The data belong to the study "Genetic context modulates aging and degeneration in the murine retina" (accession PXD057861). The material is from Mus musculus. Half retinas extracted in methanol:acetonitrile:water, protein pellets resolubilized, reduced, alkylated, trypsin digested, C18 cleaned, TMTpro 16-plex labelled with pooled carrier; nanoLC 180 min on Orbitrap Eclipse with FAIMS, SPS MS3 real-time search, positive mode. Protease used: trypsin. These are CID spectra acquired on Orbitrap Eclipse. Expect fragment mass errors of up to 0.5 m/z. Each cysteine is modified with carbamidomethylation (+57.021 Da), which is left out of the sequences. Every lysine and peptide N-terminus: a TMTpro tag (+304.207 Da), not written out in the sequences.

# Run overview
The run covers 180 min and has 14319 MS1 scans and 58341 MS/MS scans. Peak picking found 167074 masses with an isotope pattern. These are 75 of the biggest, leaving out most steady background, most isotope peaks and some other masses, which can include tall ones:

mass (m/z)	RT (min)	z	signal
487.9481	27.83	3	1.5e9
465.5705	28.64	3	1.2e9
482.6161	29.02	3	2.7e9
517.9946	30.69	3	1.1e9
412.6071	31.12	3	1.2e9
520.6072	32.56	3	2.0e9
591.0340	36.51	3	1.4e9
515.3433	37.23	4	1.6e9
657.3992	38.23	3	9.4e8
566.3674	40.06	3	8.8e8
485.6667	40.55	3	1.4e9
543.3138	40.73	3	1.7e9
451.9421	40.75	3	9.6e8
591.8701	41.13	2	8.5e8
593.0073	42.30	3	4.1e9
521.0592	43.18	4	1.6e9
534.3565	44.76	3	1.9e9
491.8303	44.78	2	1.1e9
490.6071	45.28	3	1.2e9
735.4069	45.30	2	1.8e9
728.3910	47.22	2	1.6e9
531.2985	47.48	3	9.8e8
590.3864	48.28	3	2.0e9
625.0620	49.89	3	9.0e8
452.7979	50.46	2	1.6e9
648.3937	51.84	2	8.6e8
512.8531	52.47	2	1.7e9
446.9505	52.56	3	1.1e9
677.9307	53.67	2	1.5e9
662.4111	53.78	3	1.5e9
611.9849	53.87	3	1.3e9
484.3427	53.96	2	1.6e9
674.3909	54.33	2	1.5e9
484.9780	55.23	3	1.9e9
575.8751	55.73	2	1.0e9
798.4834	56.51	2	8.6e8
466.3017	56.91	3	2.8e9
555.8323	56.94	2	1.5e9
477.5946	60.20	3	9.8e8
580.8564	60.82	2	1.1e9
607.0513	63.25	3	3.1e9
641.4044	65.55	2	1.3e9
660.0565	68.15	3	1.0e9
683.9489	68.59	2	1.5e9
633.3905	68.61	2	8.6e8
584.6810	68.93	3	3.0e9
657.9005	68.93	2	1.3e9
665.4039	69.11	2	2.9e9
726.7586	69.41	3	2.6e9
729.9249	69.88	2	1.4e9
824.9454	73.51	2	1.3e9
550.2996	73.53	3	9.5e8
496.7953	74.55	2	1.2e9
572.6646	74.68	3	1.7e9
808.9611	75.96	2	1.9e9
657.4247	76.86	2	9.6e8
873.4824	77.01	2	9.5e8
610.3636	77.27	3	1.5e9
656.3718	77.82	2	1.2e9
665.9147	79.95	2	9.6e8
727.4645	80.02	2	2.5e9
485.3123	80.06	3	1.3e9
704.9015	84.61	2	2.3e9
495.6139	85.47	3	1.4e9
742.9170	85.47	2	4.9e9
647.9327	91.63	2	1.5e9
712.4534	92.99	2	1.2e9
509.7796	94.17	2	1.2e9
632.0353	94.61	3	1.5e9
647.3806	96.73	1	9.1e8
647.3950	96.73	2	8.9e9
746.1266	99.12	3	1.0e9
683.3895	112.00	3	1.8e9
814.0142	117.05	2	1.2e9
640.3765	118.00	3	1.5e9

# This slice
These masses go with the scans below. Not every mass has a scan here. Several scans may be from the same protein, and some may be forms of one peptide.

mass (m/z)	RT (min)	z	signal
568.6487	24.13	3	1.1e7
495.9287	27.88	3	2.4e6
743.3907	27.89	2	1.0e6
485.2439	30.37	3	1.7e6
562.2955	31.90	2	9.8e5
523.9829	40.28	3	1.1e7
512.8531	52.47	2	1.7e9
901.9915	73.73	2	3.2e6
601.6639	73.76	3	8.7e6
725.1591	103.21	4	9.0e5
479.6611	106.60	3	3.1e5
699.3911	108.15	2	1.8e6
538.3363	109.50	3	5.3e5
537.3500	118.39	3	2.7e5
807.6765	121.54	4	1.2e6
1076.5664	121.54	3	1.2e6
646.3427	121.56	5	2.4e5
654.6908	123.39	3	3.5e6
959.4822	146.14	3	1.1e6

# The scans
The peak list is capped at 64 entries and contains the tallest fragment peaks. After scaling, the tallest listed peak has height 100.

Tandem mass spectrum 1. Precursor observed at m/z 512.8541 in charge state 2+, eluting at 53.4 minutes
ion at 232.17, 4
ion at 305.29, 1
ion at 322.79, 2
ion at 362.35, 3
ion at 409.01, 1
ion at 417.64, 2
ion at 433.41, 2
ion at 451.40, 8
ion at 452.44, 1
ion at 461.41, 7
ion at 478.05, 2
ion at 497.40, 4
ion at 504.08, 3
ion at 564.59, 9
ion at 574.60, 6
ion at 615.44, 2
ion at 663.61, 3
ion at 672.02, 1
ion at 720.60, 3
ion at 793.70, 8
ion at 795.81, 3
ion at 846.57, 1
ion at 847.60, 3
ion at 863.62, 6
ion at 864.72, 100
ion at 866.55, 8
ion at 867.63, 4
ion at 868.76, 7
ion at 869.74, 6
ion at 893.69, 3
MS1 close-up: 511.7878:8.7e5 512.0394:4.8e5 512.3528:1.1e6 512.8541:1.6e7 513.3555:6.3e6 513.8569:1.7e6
Peptide matches: unidentified

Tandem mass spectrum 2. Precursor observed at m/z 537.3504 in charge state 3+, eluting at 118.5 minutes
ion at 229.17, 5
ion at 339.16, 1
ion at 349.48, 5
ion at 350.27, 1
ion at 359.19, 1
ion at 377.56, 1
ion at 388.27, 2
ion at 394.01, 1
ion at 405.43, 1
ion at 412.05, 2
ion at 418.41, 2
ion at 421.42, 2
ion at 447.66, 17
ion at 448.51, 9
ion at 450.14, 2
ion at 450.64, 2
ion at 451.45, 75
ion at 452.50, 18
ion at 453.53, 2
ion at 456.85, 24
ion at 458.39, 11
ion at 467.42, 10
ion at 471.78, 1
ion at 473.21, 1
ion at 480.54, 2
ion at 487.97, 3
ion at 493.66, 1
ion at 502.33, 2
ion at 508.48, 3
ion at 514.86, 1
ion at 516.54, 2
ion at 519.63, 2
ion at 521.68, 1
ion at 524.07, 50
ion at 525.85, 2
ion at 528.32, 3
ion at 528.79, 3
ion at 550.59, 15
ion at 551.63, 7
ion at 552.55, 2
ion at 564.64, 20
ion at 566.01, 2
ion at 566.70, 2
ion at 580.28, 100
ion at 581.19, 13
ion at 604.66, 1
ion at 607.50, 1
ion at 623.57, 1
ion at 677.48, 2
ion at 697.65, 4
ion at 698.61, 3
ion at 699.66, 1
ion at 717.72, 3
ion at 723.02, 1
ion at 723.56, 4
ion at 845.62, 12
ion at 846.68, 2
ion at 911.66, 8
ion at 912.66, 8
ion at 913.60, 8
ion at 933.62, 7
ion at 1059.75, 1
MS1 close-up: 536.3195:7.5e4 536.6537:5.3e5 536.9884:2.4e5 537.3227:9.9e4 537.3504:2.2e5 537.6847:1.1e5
Peptide matches:
1) ILSVSELLK, probability 95%
Source protein: Neuroblastoma amplified sequence (Nbas, E9Q411)
Peaks accounted for: y5++ (447.66), y1+ (451.45), y1+ M+1 (452.50), b6-H2O++ (458.39), b6++ (467.42), y6-H2O++ (487.97), b7++ (524.07), y2+ (564.64), b8++ (580.28), b4+ (717.72), b6+ (933.62)

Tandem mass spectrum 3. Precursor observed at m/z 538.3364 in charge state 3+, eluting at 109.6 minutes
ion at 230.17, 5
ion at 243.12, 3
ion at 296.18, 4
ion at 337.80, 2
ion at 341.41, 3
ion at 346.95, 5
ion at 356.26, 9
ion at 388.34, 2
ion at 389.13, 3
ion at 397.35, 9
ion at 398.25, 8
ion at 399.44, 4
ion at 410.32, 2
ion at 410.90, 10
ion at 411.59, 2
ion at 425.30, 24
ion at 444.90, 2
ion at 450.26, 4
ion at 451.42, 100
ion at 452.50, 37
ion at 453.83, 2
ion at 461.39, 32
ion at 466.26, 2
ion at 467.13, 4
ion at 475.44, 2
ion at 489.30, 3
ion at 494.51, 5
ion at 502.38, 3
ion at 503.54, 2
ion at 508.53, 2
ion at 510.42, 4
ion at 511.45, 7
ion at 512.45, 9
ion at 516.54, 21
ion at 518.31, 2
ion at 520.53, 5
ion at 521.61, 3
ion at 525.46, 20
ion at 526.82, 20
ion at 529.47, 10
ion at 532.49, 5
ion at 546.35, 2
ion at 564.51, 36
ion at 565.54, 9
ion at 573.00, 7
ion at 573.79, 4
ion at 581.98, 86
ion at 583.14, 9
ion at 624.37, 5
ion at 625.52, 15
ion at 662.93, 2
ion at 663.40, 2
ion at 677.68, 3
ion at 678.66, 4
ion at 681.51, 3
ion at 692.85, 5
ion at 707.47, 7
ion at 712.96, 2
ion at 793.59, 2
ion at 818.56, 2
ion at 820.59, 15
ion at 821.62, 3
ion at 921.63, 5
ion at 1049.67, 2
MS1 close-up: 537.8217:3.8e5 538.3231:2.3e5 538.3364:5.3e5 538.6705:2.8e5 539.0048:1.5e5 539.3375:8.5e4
Peptide matches:
1) LMSALTQLK, probability 99%
Source protein: Disabled homolog 2-interacting protein (Dab2ip, Q3UHC7)
Peaks accounted for: y3++ (346.95), y4++ (397.35), b5++ (410.90), y1+ (451.42), y1+ M+1 (452.50), b6++ (461.39), y6++ (489.30), b7-H2O++ (516.54), b7++ (525.46), y2+ (564.51), y2+ M+1 (565.54), b8++ (581.98), b4+ (707.47), y4+ (793.59), b5+ (820.59), b5+ M+1 (821.62), b6+ (921.63), b7+ (1049.67)

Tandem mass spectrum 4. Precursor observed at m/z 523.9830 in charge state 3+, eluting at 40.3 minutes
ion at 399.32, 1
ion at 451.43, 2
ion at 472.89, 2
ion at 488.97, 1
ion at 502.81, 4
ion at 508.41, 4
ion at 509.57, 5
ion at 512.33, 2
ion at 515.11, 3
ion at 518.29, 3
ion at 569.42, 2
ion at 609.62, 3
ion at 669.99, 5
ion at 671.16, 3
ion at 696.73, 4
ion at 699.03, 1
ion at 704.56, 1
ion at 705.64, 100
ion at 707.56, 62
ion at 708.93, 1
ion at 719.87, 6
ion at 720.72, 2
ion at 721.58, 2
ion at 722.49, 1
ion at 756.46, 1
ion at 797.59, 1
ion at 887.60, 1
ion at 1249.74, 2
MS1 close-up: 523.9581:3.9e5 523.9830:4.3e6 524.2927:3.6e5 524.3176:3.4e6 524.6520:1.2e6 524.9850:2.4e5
Peptide matches:
1) ARPGQFTGK, probability 90%
Source protein: Retinal guanylyl cyclase 1 (Gucy2e, P52785)
Peaks accounted for: y2+ (508.41), parent-H2O+++ (518.29), y3+ (609.62)

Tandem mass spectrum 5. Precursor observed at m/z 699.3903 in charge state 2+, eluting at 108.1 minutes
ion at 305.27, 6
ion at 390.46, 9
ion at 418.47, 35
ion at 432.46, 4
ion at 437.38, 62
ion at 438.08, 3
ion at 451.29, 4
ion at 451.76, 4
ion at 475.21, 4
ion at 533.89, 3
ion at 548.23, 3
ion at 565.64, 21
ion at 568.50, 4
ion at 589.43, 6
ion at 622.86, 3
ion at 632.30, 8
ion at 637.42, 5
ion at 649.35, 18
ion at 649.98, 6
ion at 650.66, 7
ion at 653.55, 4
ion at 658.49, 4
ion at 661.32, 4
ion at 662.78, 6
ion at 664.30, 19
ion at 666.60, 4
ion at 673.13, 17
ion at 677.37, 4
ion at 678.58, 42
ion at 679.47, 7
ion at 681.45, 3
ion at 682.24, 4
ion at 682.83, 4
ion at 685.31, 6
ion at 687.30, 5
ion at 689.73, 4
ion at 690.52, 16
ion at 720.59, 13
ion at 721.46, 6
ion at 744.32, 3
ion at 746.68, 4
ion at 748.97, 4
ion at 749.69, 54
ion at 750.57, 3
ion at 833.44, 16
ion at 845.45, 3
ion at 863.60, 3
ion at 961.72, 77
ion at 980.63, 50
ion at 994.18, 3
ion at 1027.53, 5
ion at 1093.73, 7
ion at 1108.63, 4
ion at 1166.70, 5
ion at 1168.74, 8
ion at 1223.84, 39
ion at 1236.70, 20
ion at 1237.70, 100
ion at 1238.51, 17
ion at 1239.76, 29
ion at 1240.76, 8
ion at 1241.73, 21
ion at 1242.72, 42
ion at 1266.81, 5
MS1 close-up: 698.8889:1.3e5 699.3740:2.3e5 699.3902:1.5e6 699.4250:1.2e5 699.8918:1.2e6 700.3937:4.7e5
Peptide matches:
1) LFLAPDFDR, probability 99%
Source protein: Very-long-chain (3R)-3-hydroxyacyl-CoA dehydratase 3 (Hacd3, Q8K2C9)
Peaks accounted for: a1+ (390.46), b1+ (418.47), y3+ (437.38), b2+ (565.64), y5+ (649.35), a3+ (650.66), b3+ (678.58), b3+ M+1 (679.47), parent-H2O++ (690.52), y6+ (720.59), y6+ M+1 (721.46), b4+ (749.69), b4+ M+1 (750.57), y7+ (833.44), b6+ (961.72), y8+ (980.63), b8+ (1223.84)

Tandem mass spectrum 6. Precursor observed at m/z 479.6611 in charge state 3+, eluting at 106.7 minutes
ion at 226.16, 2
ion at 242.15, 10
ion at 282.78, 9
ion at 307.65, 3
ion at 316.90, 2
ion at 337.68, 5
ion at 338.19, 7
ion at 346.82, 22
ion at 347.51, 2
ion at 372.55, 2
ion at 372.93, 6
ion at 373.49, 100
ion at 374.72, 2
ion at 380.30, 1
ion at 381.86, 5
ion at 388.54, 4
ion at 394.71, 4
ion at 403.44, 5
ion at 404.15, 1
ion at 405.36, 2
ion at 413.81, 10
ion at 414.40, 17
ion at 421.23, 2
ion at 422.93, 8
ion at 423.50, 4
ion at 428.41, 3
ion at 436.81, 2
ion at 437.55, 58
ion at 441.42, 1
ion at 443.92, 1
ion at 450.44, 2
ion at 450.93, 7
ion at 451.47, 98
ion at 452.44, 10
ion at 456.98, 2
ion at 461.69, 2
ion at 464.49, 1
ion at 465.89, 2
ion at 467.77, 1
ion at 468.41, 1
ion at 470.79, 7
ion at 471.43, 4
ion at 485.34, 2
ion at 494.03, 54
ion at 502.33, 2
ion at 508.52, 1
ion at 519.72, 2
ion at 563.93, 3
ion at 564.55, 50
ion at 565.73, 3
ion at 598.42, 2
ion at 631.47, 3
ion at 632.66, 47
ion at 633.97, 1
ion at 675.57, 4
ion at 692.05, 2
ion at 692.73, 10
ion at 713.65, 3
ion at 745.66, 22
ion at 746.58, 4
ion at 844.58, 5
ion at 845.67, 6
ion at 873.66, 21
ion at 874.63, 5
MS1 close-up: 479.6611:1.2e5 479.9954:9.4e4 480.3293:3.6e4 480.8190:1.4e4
Peptide matches:
1) LTLLQLK, probability 98%
Source protein: Putative phospholipase B-like 2 (Plbd2, Q3TCN2)
Peaks accounted for: y2++ (282.78), y3++ (346.82), b4++ (373.49), y4++ (403.44), b5-H2O++ (428.41), b5++ (437.55), y1+ (451.47), y1+ M+1 (452.44), b6++ (494.03), y2+ (564.55), y2+ M+1 (565.73), b3+ (632.66), y3-NH3+ (675.57), y3+ (692.73), b4+ (745.66), b4+ M+1 (746.58), b5+ (873.66), b5+ M+1 (874.63)

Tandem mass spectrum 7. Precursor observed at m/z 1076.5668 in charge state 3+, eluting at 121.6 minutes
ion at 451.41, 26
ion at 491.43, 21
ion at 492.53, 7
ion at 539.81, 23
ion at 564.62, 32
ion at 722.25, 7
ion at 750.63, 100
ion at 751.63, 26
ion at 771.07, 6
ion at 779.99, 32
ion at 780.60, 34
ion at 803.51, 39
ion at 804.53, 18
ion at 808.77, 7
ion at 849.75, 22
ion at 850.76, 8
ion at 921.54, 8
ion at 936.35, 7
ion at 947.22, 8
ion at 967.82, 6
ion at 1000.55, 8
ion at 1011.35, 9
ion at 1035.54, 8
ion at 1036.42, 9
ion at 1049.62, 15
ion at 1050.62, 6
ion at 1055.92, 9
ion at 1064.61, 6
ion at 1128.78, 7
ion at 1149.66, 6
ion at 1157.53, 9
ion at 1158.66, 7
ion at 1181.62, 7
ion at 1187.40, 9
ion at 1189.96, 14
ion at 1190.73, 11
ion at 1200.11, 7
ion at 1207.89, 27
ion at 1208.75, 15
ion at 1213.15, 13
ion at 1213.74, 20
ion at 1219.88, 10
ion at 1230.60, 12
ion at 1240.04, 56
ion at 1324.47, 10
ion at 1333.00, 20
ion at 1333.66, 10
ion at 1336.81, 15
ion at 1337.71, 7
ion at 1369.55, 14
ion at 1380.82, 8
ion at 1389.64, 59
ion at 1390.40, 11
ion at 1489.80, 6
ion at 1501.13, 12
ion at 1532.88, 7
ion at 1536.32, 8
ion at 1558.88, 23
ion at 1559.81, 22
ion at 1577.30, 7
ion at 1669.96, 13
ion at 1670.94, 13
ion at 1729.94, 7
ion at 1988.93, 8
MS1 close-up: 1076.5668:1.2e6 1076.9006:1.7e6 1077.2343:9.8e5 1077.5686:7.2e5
Peptide matches:
1) SVPSQPQESTNVGLYEGDWVWLK, probability 99%
Source protein: Retinal guanylyl cyclase 1 (Gucy2e, P52785)
Peaks accounted for: y1+ (451.41), b2+ (491.43), b2+ M+1 (492.53), y2+ (564.62), y3+ (750.63), y3+ M+1 (751.63), b12-H2O++ (771.07), b12++ (779.99), b5+ (803.51), b5+ M+1 (804.53), b13++ (808.77), y4+ (849.75), y4+ M+1 (850.76), b16++ (1011.35), y15++ (1036.42), y7+ (1207.89), y7+ M+1 (1208.75), y18++ (1213.15), b20++ (1240.04), b21++ (1333.00), y8+ (1336.81), y8+ M+1 (1337.71), y21++ (1369.55), b22++ (1389.64), b12+ (1558.88), b12+ M+1 (1559.81), y11+ (1669.96), y11+ M+1 (1670.94)

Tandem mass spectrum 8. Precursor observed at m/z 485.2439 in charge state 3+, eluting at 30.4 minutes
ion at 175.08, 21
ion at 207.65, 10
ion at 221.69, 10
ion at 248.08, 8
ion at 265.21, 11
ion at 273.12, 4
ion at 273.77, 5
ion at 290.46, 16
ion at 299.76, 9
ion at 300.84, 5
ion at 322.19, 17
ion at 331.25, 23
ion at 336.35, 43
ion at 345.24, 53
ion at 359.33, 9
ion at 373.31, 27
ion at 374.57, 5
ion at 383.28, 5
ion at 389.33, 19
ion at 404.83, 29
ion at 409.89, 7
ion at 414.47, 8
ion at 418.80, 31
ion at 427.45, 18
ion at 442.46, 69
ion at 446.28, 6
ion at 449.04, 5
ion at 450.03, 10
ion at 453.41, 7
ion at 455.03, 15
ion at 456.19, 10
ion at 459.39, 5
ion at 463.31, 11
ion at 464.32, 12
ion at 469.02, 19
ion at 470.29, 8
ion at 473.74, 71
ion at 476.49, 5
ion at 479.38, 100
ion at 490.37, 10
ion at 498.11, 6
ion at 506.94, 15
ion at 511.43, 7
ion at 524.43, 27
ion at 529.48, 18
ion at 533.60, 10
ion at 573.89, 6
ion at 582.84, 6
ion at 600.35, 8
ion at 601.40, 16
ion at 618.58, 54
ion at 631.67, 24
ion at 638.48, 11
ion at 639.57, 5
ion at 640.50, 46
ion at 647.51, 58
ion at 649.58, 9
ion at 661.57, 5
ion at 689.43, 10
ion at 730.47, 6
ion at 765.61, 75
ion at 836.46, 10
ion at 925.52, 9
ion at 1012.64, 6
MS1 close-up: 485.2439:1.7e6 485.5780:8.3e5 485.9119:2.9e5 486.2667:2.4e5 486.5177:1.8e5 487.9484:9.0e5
Peptide matches:
1) HSCFQTVDR, probability 99%
Source protein: Protein kinase C (Prkca, Q4VA93)
Peaks accounted for: y1+ (175.08), y2+ (290.46), b3++ (345.24), y6++ (383.28), y3+ (389.33), b4-H2O++ (409.89), a1+ (414.47), b4++ (418.80), b1+ (442.46), y7++ (463.31), parent-H2O+++ (479.38), y4+ (490.37), y8++ (506.94), b2-H2O+ (511.43), b6-H2O++ (524.43), b2+ (529.48), b6++ (533.60), b7++ (582.84), y5+ (618.58), b8-H2O++ (631.67), b8++ (640.50), a3+ (661.57), b3+ (689.43), y6+ (765.61), b4+ (836.46), y7+ (925.52), y8+ (1012.64)

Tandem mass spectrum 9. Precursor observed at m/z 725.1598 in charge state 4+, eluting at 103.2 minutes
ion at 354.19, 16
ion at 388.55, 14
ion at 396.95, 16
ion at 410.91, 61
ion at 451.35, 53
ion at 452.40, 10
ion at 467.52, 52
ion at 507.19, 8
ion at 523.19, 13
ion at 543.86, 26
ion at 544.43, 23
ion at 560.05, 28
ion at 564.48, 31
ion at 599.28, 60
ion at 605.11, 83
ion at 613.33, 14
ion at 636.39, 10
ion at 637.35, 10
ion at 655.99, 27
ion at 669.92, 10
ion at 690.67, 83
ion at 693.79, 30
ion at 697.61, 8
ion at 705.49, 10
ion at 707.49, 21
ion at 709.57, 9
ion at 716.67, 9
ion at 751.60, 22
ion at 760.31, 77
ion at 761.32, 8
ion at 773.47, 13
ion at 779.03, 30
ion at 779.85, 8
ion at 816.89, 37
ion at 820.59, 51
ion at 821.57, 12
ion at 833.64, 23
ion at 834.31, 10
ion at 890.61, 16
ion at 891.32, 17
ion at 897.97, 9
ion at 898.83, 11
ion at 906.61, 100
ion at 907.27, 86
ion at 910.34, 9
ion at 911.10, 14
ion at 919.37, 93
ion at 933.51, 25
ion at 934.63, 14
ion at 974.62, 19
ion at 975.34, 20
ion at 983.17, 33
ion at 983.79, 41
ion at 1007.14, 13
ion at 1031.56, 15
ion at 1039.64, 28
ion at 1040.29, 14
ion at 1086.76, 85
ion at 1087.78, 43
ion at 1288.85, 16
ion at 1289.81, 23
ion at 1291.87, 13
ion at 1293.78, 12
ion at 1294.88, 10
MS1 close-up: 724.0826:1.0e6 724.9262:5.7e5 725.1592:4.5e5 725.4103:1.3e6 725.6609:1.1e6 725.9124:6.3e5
Peptide matches:
1) CQNILQGNFKPDFYLK, probability 99%
Source protein: Cytokine-like nuclear factor N-PAC (Glyr1, Q922P9)
Peaks accounted for: y1+ (451.35), y1+ M+1 (452.40), y6++ (543.86), y2+ (564.48), y10+++ (613.33), y11+++ (655.99), b9++ (690.67), y12+++ (693.79), b3+ (707.49), y3-H2O+ (709.57), y7++ (760.31), b4+ (820.59), b4+ M+1 (821.57), y8++ (833.64), y9++ (890.61), b10++ (906.61), y10++ (919.37), b5+ (933.51), b5+ M+1 (934.63), y11++ (983.17), y12++ (1039.64), y6+ (1086.76), y6+ M+1 (1087.78)

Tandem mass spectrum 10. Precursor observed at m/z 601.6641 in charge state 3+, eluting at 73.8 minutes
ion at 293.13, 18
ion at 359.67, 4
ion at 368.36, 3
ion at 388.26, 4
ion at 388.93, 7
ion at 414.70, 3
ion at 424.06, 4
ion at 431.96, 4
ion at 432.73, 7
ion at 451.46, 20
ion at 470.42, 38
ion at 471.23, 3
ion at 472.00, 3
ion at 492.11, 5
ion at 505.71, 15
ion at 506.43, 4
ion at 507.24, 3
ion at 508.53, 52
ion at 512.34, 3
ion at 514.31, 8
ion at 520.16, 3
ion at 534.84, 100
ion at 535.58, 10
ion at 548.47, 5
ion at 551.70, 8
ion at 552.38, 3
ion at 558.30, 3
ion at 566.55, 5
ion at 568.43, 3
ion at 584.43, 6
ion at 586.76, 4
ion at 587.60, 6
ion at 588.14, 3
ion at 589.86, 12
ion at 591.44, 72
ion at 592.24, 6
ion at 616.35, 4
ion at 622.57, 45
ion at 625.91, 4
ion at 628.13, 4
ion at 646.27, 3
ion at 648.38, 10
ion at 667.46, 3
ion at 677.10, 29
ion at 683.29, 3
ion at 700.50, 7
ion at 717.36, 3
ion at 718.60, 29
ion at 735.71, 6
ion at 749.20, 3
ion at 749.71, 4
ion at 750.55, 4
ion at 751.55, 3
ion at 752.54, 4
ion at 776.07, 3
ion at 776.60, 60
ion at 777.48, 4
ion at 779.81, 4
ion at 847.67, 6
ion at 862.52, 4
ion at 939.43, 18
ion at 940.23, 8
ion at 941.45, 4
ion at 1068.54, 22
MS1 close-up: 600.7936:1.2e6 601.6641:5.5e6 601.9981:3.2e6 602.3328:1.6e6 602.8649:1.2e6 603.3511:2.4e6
Peptide matches:
1) ADDAVYELNGK, probability 99%
Source protein: Serine/arginine-rich splicing factor 4 (Srsf4, Q8VE97)
Peaks accounted for: y1+ (451.46), b6++ (470.42), y6-H2O++ (505.71), y2+ (508.53), b7++ (534.84), b8++ (591.44), y3+ (622.57), b10++ (677.10), y4-NH3+ (718.60), y4+ (735.71), b5+ (776.60), b5+ M+1 (777.48), b6+ (939.43), b7+ (1068.54)

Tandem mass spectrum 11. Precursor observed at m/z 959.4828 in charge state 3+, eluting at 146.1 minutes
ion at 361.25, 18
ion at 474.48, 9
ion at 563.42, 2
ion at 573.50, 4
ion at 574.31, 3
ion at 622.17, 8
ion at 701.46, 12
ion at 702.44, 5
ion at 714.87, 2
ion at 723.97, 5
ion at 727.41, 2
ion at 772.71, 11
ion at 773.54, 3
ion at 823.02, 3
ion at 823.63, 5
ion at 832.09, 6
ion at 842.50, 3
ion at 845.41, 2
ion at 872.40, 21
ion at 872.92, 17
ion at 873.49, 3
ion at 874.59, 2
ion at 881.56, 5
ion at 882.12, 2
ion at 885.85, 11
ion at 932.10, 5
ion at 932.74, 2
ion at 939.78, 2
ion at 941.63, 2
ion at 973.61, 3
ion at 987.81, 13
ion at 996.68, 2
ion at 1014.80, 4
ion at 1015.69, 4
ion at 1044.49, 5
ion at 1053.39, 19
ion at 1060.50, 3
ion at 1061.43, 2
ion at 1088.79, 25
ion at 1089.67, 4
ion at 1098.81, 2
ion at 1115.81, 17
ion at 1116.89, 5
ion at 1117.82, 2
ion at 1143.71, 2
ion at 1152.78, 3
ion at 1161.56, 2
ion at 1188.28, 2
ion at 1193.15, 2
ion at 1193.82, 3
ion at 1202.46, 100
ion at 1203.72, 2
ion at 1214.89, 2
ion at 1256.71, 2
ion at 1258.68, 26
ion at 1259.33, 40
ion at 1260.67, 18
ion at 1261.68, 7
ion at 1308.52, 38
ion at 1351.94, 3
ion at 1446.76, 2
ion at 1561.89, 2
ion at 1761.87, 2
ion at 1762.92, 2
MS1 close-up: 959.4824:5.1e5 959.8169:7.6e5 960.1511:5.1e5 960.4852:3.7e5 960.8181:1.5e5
Peptide matches:
1) CYVDMSTVDADTVTELAQVIVSR, probability 99%
Source protein: Cytokine-like nuclear factor N-PAC (Glyr1, Q922P9)
Peaks accounted for: y3+ (361.25), y4+ (474.48), y5+ (573.50), y6+ (701.46), y6+ M+1 (702.44), y7+ (772.71), y7+ M+1 (773.54), b12-H2O++ (823.02), b12++ (832.09), b4+ (842.50), b13-H2O++ (872.40), b13++ (881.56), y8+ (885.85), b14++ (932.10), b5+ (973.61), b15-H2O++ (987.81), y9+ (1014.80), b16++ (1053.39), b6+ (1060.50), b6+ M+1 (1061.43), b17++ (1088.79), y10+ (1115.81), y10+ M+1 (1116.89), b18++ (1152.78), b7+ (1161.56), b19++ (1202.46), y11+ (1214.89), b20++ (1258.68), b8+ (1260.67), b8+ M+1 (1261.68), b21++ (1308.52), b22++ (1351.94), b10+ (1446.76), b11+ (1561.89), b13+ (1761.87), b13+ M+1 (1762.92)

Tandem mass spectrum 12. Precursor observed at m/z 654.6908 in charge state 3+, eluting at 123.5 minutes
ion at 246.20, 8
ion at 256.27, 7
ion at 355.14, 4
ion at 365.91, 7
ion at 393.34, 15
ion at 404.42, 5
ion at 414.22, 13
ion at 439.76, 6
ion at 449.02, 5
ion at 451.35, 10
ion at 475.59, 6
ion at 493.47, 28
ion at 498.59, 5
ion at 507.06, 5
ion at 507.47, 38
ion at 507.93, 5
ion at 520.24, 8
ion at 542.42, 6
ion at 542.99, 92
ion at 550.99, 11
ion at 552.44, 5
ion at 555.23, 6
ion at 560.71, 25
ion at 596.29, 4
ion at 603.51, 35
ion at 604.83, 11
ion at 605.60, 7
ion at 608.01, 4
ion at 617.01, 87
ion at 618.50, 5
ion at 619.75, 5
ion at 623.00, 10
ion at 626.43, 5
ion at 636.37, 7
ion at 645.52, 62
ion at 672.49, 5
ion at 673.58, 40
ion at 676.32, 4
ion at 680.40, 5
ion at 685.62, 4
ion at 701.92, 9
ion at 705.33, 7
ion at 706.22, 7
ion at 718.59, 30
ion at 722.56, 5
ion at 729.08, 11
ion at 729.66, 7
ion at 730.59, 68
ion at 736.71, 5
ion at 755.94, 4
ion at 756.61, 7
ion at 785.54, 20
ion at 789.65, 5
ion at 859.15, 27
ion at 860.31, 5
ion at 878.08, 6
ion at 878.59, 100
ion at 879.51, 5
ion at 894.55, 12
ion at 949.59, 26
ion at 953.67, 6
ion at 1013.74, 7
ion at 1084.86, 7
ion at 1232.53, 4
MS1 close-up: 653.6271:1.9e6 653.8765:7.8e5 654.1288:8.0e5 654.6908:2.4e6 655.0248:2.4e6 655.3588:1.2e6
Peptide matches:
1) VGVLGPWACDPIFAR, probability 99%
Source protein: Retinal guanylyl cyclase 1 (Gucy2e, P52785)
Peaks accounted for: y2+ (246.20), y3+ (393.34), b1+ (404.42), y7++ (439.76), y8++ (475.59), b7++ (507.47), b8++ (542.99), y5+ (603.51), y10++ (617.01), b9++ (623.00), y11++ (645.52), b4+ (673.58), y12++ (701.92), y6+ (718.59), b11++ (729.08), b5+ (730.59), b12++ (785.54), b13++ (859.15), y7+ (878.59), y7+ M+1 (879.51), b14++ (894.55), y8+ (949.59), b7+ (1013.74), b8+ (1084.86)

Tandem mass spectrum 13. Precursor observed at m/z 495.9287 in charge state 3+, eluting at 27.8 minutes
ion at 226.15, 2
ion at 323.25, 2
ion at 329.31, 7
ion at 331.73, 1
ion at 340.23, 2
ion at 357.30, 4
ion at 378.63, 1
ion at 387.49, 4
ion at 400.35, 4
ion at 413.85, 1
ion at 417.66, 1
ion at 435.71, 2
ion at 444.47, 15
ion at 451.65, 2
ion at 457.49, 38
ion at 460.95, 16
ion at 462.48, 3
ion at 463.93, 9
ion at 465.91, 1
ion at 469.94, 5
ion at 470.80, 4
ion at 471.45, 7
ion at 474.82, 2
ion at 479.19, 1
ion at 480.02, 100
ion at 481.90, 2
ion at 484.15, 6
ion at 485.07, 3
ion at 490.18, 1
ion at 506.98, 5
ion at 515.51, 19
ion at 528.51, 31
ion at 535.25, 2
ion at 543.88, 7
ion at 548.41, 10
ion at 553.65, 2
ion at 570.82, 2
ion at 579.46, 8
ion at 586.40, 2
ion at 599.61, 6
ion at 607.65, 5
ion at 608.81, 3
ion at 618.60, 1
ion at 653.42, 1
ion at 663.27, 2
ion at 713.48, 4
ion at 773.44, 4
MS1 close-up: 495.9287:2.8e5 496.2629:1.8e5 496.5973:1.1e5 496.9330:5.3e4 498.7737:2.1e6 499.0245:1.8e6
Peptide matches:
1) NEPQNAAGAPGR, probability 99%
Source protein: Ras-related protein Rab-5C (Rab5c, P35278)
Peaks accounted for: y3+ (329.31), y8++ (357.30), y4+ (400.35), b5++ (444.47), y5+ (457.49), y10-H2O++ (460.95), y10++ (469.94), b6++ (480.02), b7++ (515.51), y6+ (528.51), b8++ (543.88), b2+ (548.41), b9++ (579.46), y8+ (713.48), b4+ (773.44)

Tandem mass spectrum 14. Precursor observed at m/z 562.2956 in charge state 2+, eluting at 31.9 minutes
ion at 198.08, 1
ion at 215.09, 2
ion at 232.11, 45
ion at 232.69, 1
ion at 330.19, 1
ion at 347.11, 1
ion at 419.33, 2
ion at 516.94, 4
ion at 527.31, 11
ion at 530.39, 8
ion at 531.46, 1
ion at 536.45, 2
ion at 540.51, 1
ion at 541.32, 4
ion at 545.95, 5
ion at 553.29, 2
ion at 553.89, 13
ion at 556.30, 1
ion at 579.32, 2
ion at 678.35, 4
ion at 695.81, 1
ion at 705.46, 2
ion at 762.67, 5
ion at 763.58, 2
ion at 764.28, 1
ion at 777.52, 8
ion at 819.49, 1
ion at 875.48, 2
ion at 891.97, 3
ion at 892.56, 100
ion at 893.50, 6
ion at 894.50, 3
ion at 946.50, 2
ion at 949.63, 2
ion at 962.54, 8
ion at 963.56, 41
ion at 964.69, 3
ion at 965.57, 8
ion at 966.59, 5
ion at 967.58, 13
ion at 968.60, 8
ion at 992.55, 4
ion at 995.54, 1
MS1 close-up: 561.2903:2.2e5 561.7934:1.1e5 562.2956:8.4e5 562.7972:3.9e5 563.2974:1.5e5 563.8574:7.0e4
Peptide matches:
1) NCVVDGR, probability 98%
Source protein: Retinal guanylyl cyclase 1 (Gucy2e, P52785) (or a close relative)
Peaks accounted for: y2+ (232.11), b1+ (419.33), y5-H2O+ (527.31), parent-H2O++ (553.29), b2+ (579.32), b3+ (678.35), y6+ (705.46), b4+ (777.52), b5+ (892.56), b5+ M+1 (893.50), b6+ (949.63)

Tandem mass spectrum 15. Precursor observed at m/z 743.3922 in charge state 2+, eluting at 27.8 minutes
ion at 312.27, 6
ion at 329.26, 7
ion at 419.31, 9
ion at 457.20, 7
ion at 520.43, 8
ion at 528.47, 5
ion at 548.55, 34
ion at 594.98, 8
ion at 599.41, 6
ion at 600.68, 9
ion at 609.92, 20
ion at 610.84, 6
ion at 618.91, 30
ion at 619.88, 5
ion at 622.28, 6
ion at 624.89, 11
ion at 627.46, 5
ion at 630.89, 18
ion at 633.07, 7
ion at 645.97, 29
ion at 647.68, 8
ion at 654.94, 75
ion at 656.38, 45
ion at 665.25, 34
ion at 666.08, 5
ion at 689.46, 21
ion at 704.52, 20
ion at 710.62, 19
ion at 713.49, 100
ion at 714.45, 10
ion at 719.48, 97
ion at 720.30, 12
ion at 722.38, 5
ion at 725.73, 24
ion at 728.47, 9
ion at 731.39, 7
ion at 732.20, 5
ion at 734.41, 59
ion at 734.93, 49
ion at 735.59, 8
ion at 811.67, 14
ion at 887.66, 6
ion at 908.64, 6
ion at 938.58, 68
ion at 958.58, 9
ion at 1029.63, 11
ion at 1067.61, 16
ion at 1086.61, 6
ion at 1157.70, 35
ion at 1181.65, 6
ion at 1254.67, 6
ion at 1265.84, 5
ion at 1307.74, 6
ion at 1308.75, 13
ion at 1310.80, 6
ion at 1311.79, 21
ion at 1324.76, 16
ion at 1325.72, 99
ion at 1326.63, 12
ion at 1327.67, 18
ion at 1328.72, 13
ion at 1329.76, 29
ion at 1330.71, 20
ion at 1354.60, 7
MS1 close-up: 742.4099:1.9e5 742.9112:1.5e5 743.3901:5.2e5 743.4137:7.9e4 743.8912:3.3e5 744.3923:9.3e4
The same neutral mass as scan 13, in a different charge state and at about the same time. The peaks in common include scan 13's b2+, y3+, y5+, y6+ and y8+.
Peptide matches:
1) NEPQNAAGAPGR, probability 99%
Source protein: Ras-related protein Rab-5C (Rab5c, P35278)
Peaks accounted for: y3-NH3+ (312.27), y3+ (329.26), b1+ (419.31), y5+ (457.20), a2+ (520.43), y6+ (528.47), b2+ (548.55), y7+ (599.41), b3-H2O+ (627.46), y8+ (713.49), y8+ M+1 (714.45), parent-H2O++ (734.41), b5+ (887.66), y10+ (938.58), b6+ (958.58), b7+ (1029.63), y11+ (1067.61), b8+ (1086.61), b9+ (1157.70), b10+ (1254.67), b11+ (1311.79)

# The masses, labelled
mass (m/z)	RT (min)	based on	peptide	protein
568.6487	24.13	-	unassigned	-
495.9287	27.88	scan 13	NEPQNAAGAPGR	Rab5c
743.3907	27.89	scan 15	NEPQNAAGAPGR	Rab5c
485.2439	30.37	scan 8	HSCFQTVDR	Prkca
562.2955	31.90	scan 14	NCVVDGR	Gucy2e (or a close relative)
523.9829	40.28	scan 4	ARPGQFTGK	Gucy2e
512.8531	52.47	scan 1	unassigned	-
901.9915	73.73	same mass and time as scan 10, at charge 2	ADDAVYELNGK	Srsf4
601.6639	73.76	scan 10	ADDAVYELNGK	Srsf4
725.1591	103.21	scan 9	CQNILQGNFKPDFYLK	Glyr1
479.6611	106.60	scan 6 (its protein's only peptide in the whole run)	LTLLQLK	Plbd2 (rests on one peptide)
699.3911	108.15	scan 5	LFLAPDFDR	Hacd3
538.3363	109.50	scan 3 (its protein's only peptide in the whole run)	LMSALTQLK	Dab2ip (rests on one peptide)
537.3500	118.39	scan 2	ILSVSELLK	Nbas
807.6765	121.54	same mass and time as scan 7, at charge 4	SVPSQPQESTNVGLYEGDWVWLK	Gucy2e
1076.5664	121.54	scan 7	SVPSQPQESTNVGLYEGDWVWLK	Gucy2e
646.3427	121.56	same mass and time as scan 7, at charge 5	SVPSQPQESTNVGLYEGDWVWLK	Gucy2e
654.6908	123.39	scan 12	VGVLGPWACDPIFAR	Gucy2e
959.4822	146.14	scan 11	CYVDMSTVDADTVTELAQVIVSR	Glyr1

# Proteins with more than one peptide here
- Scans 4, 7, 12 and 14: 4 peptides of Retinal guanylyl cyclase 1 (Gucy2e, P52785). These scans cover residues 59-73, 544-566, 674-680 and 1100-1108 of its 1108 residues. 1 of the peptides could also come from a close relative.
- Scans 9 and 11: 2 peptides of Cytokine-like nuclear factor N-PAC (Glyr1, Q922P9). These scans cover residues 349-371 and 479-494 of its 546 residues.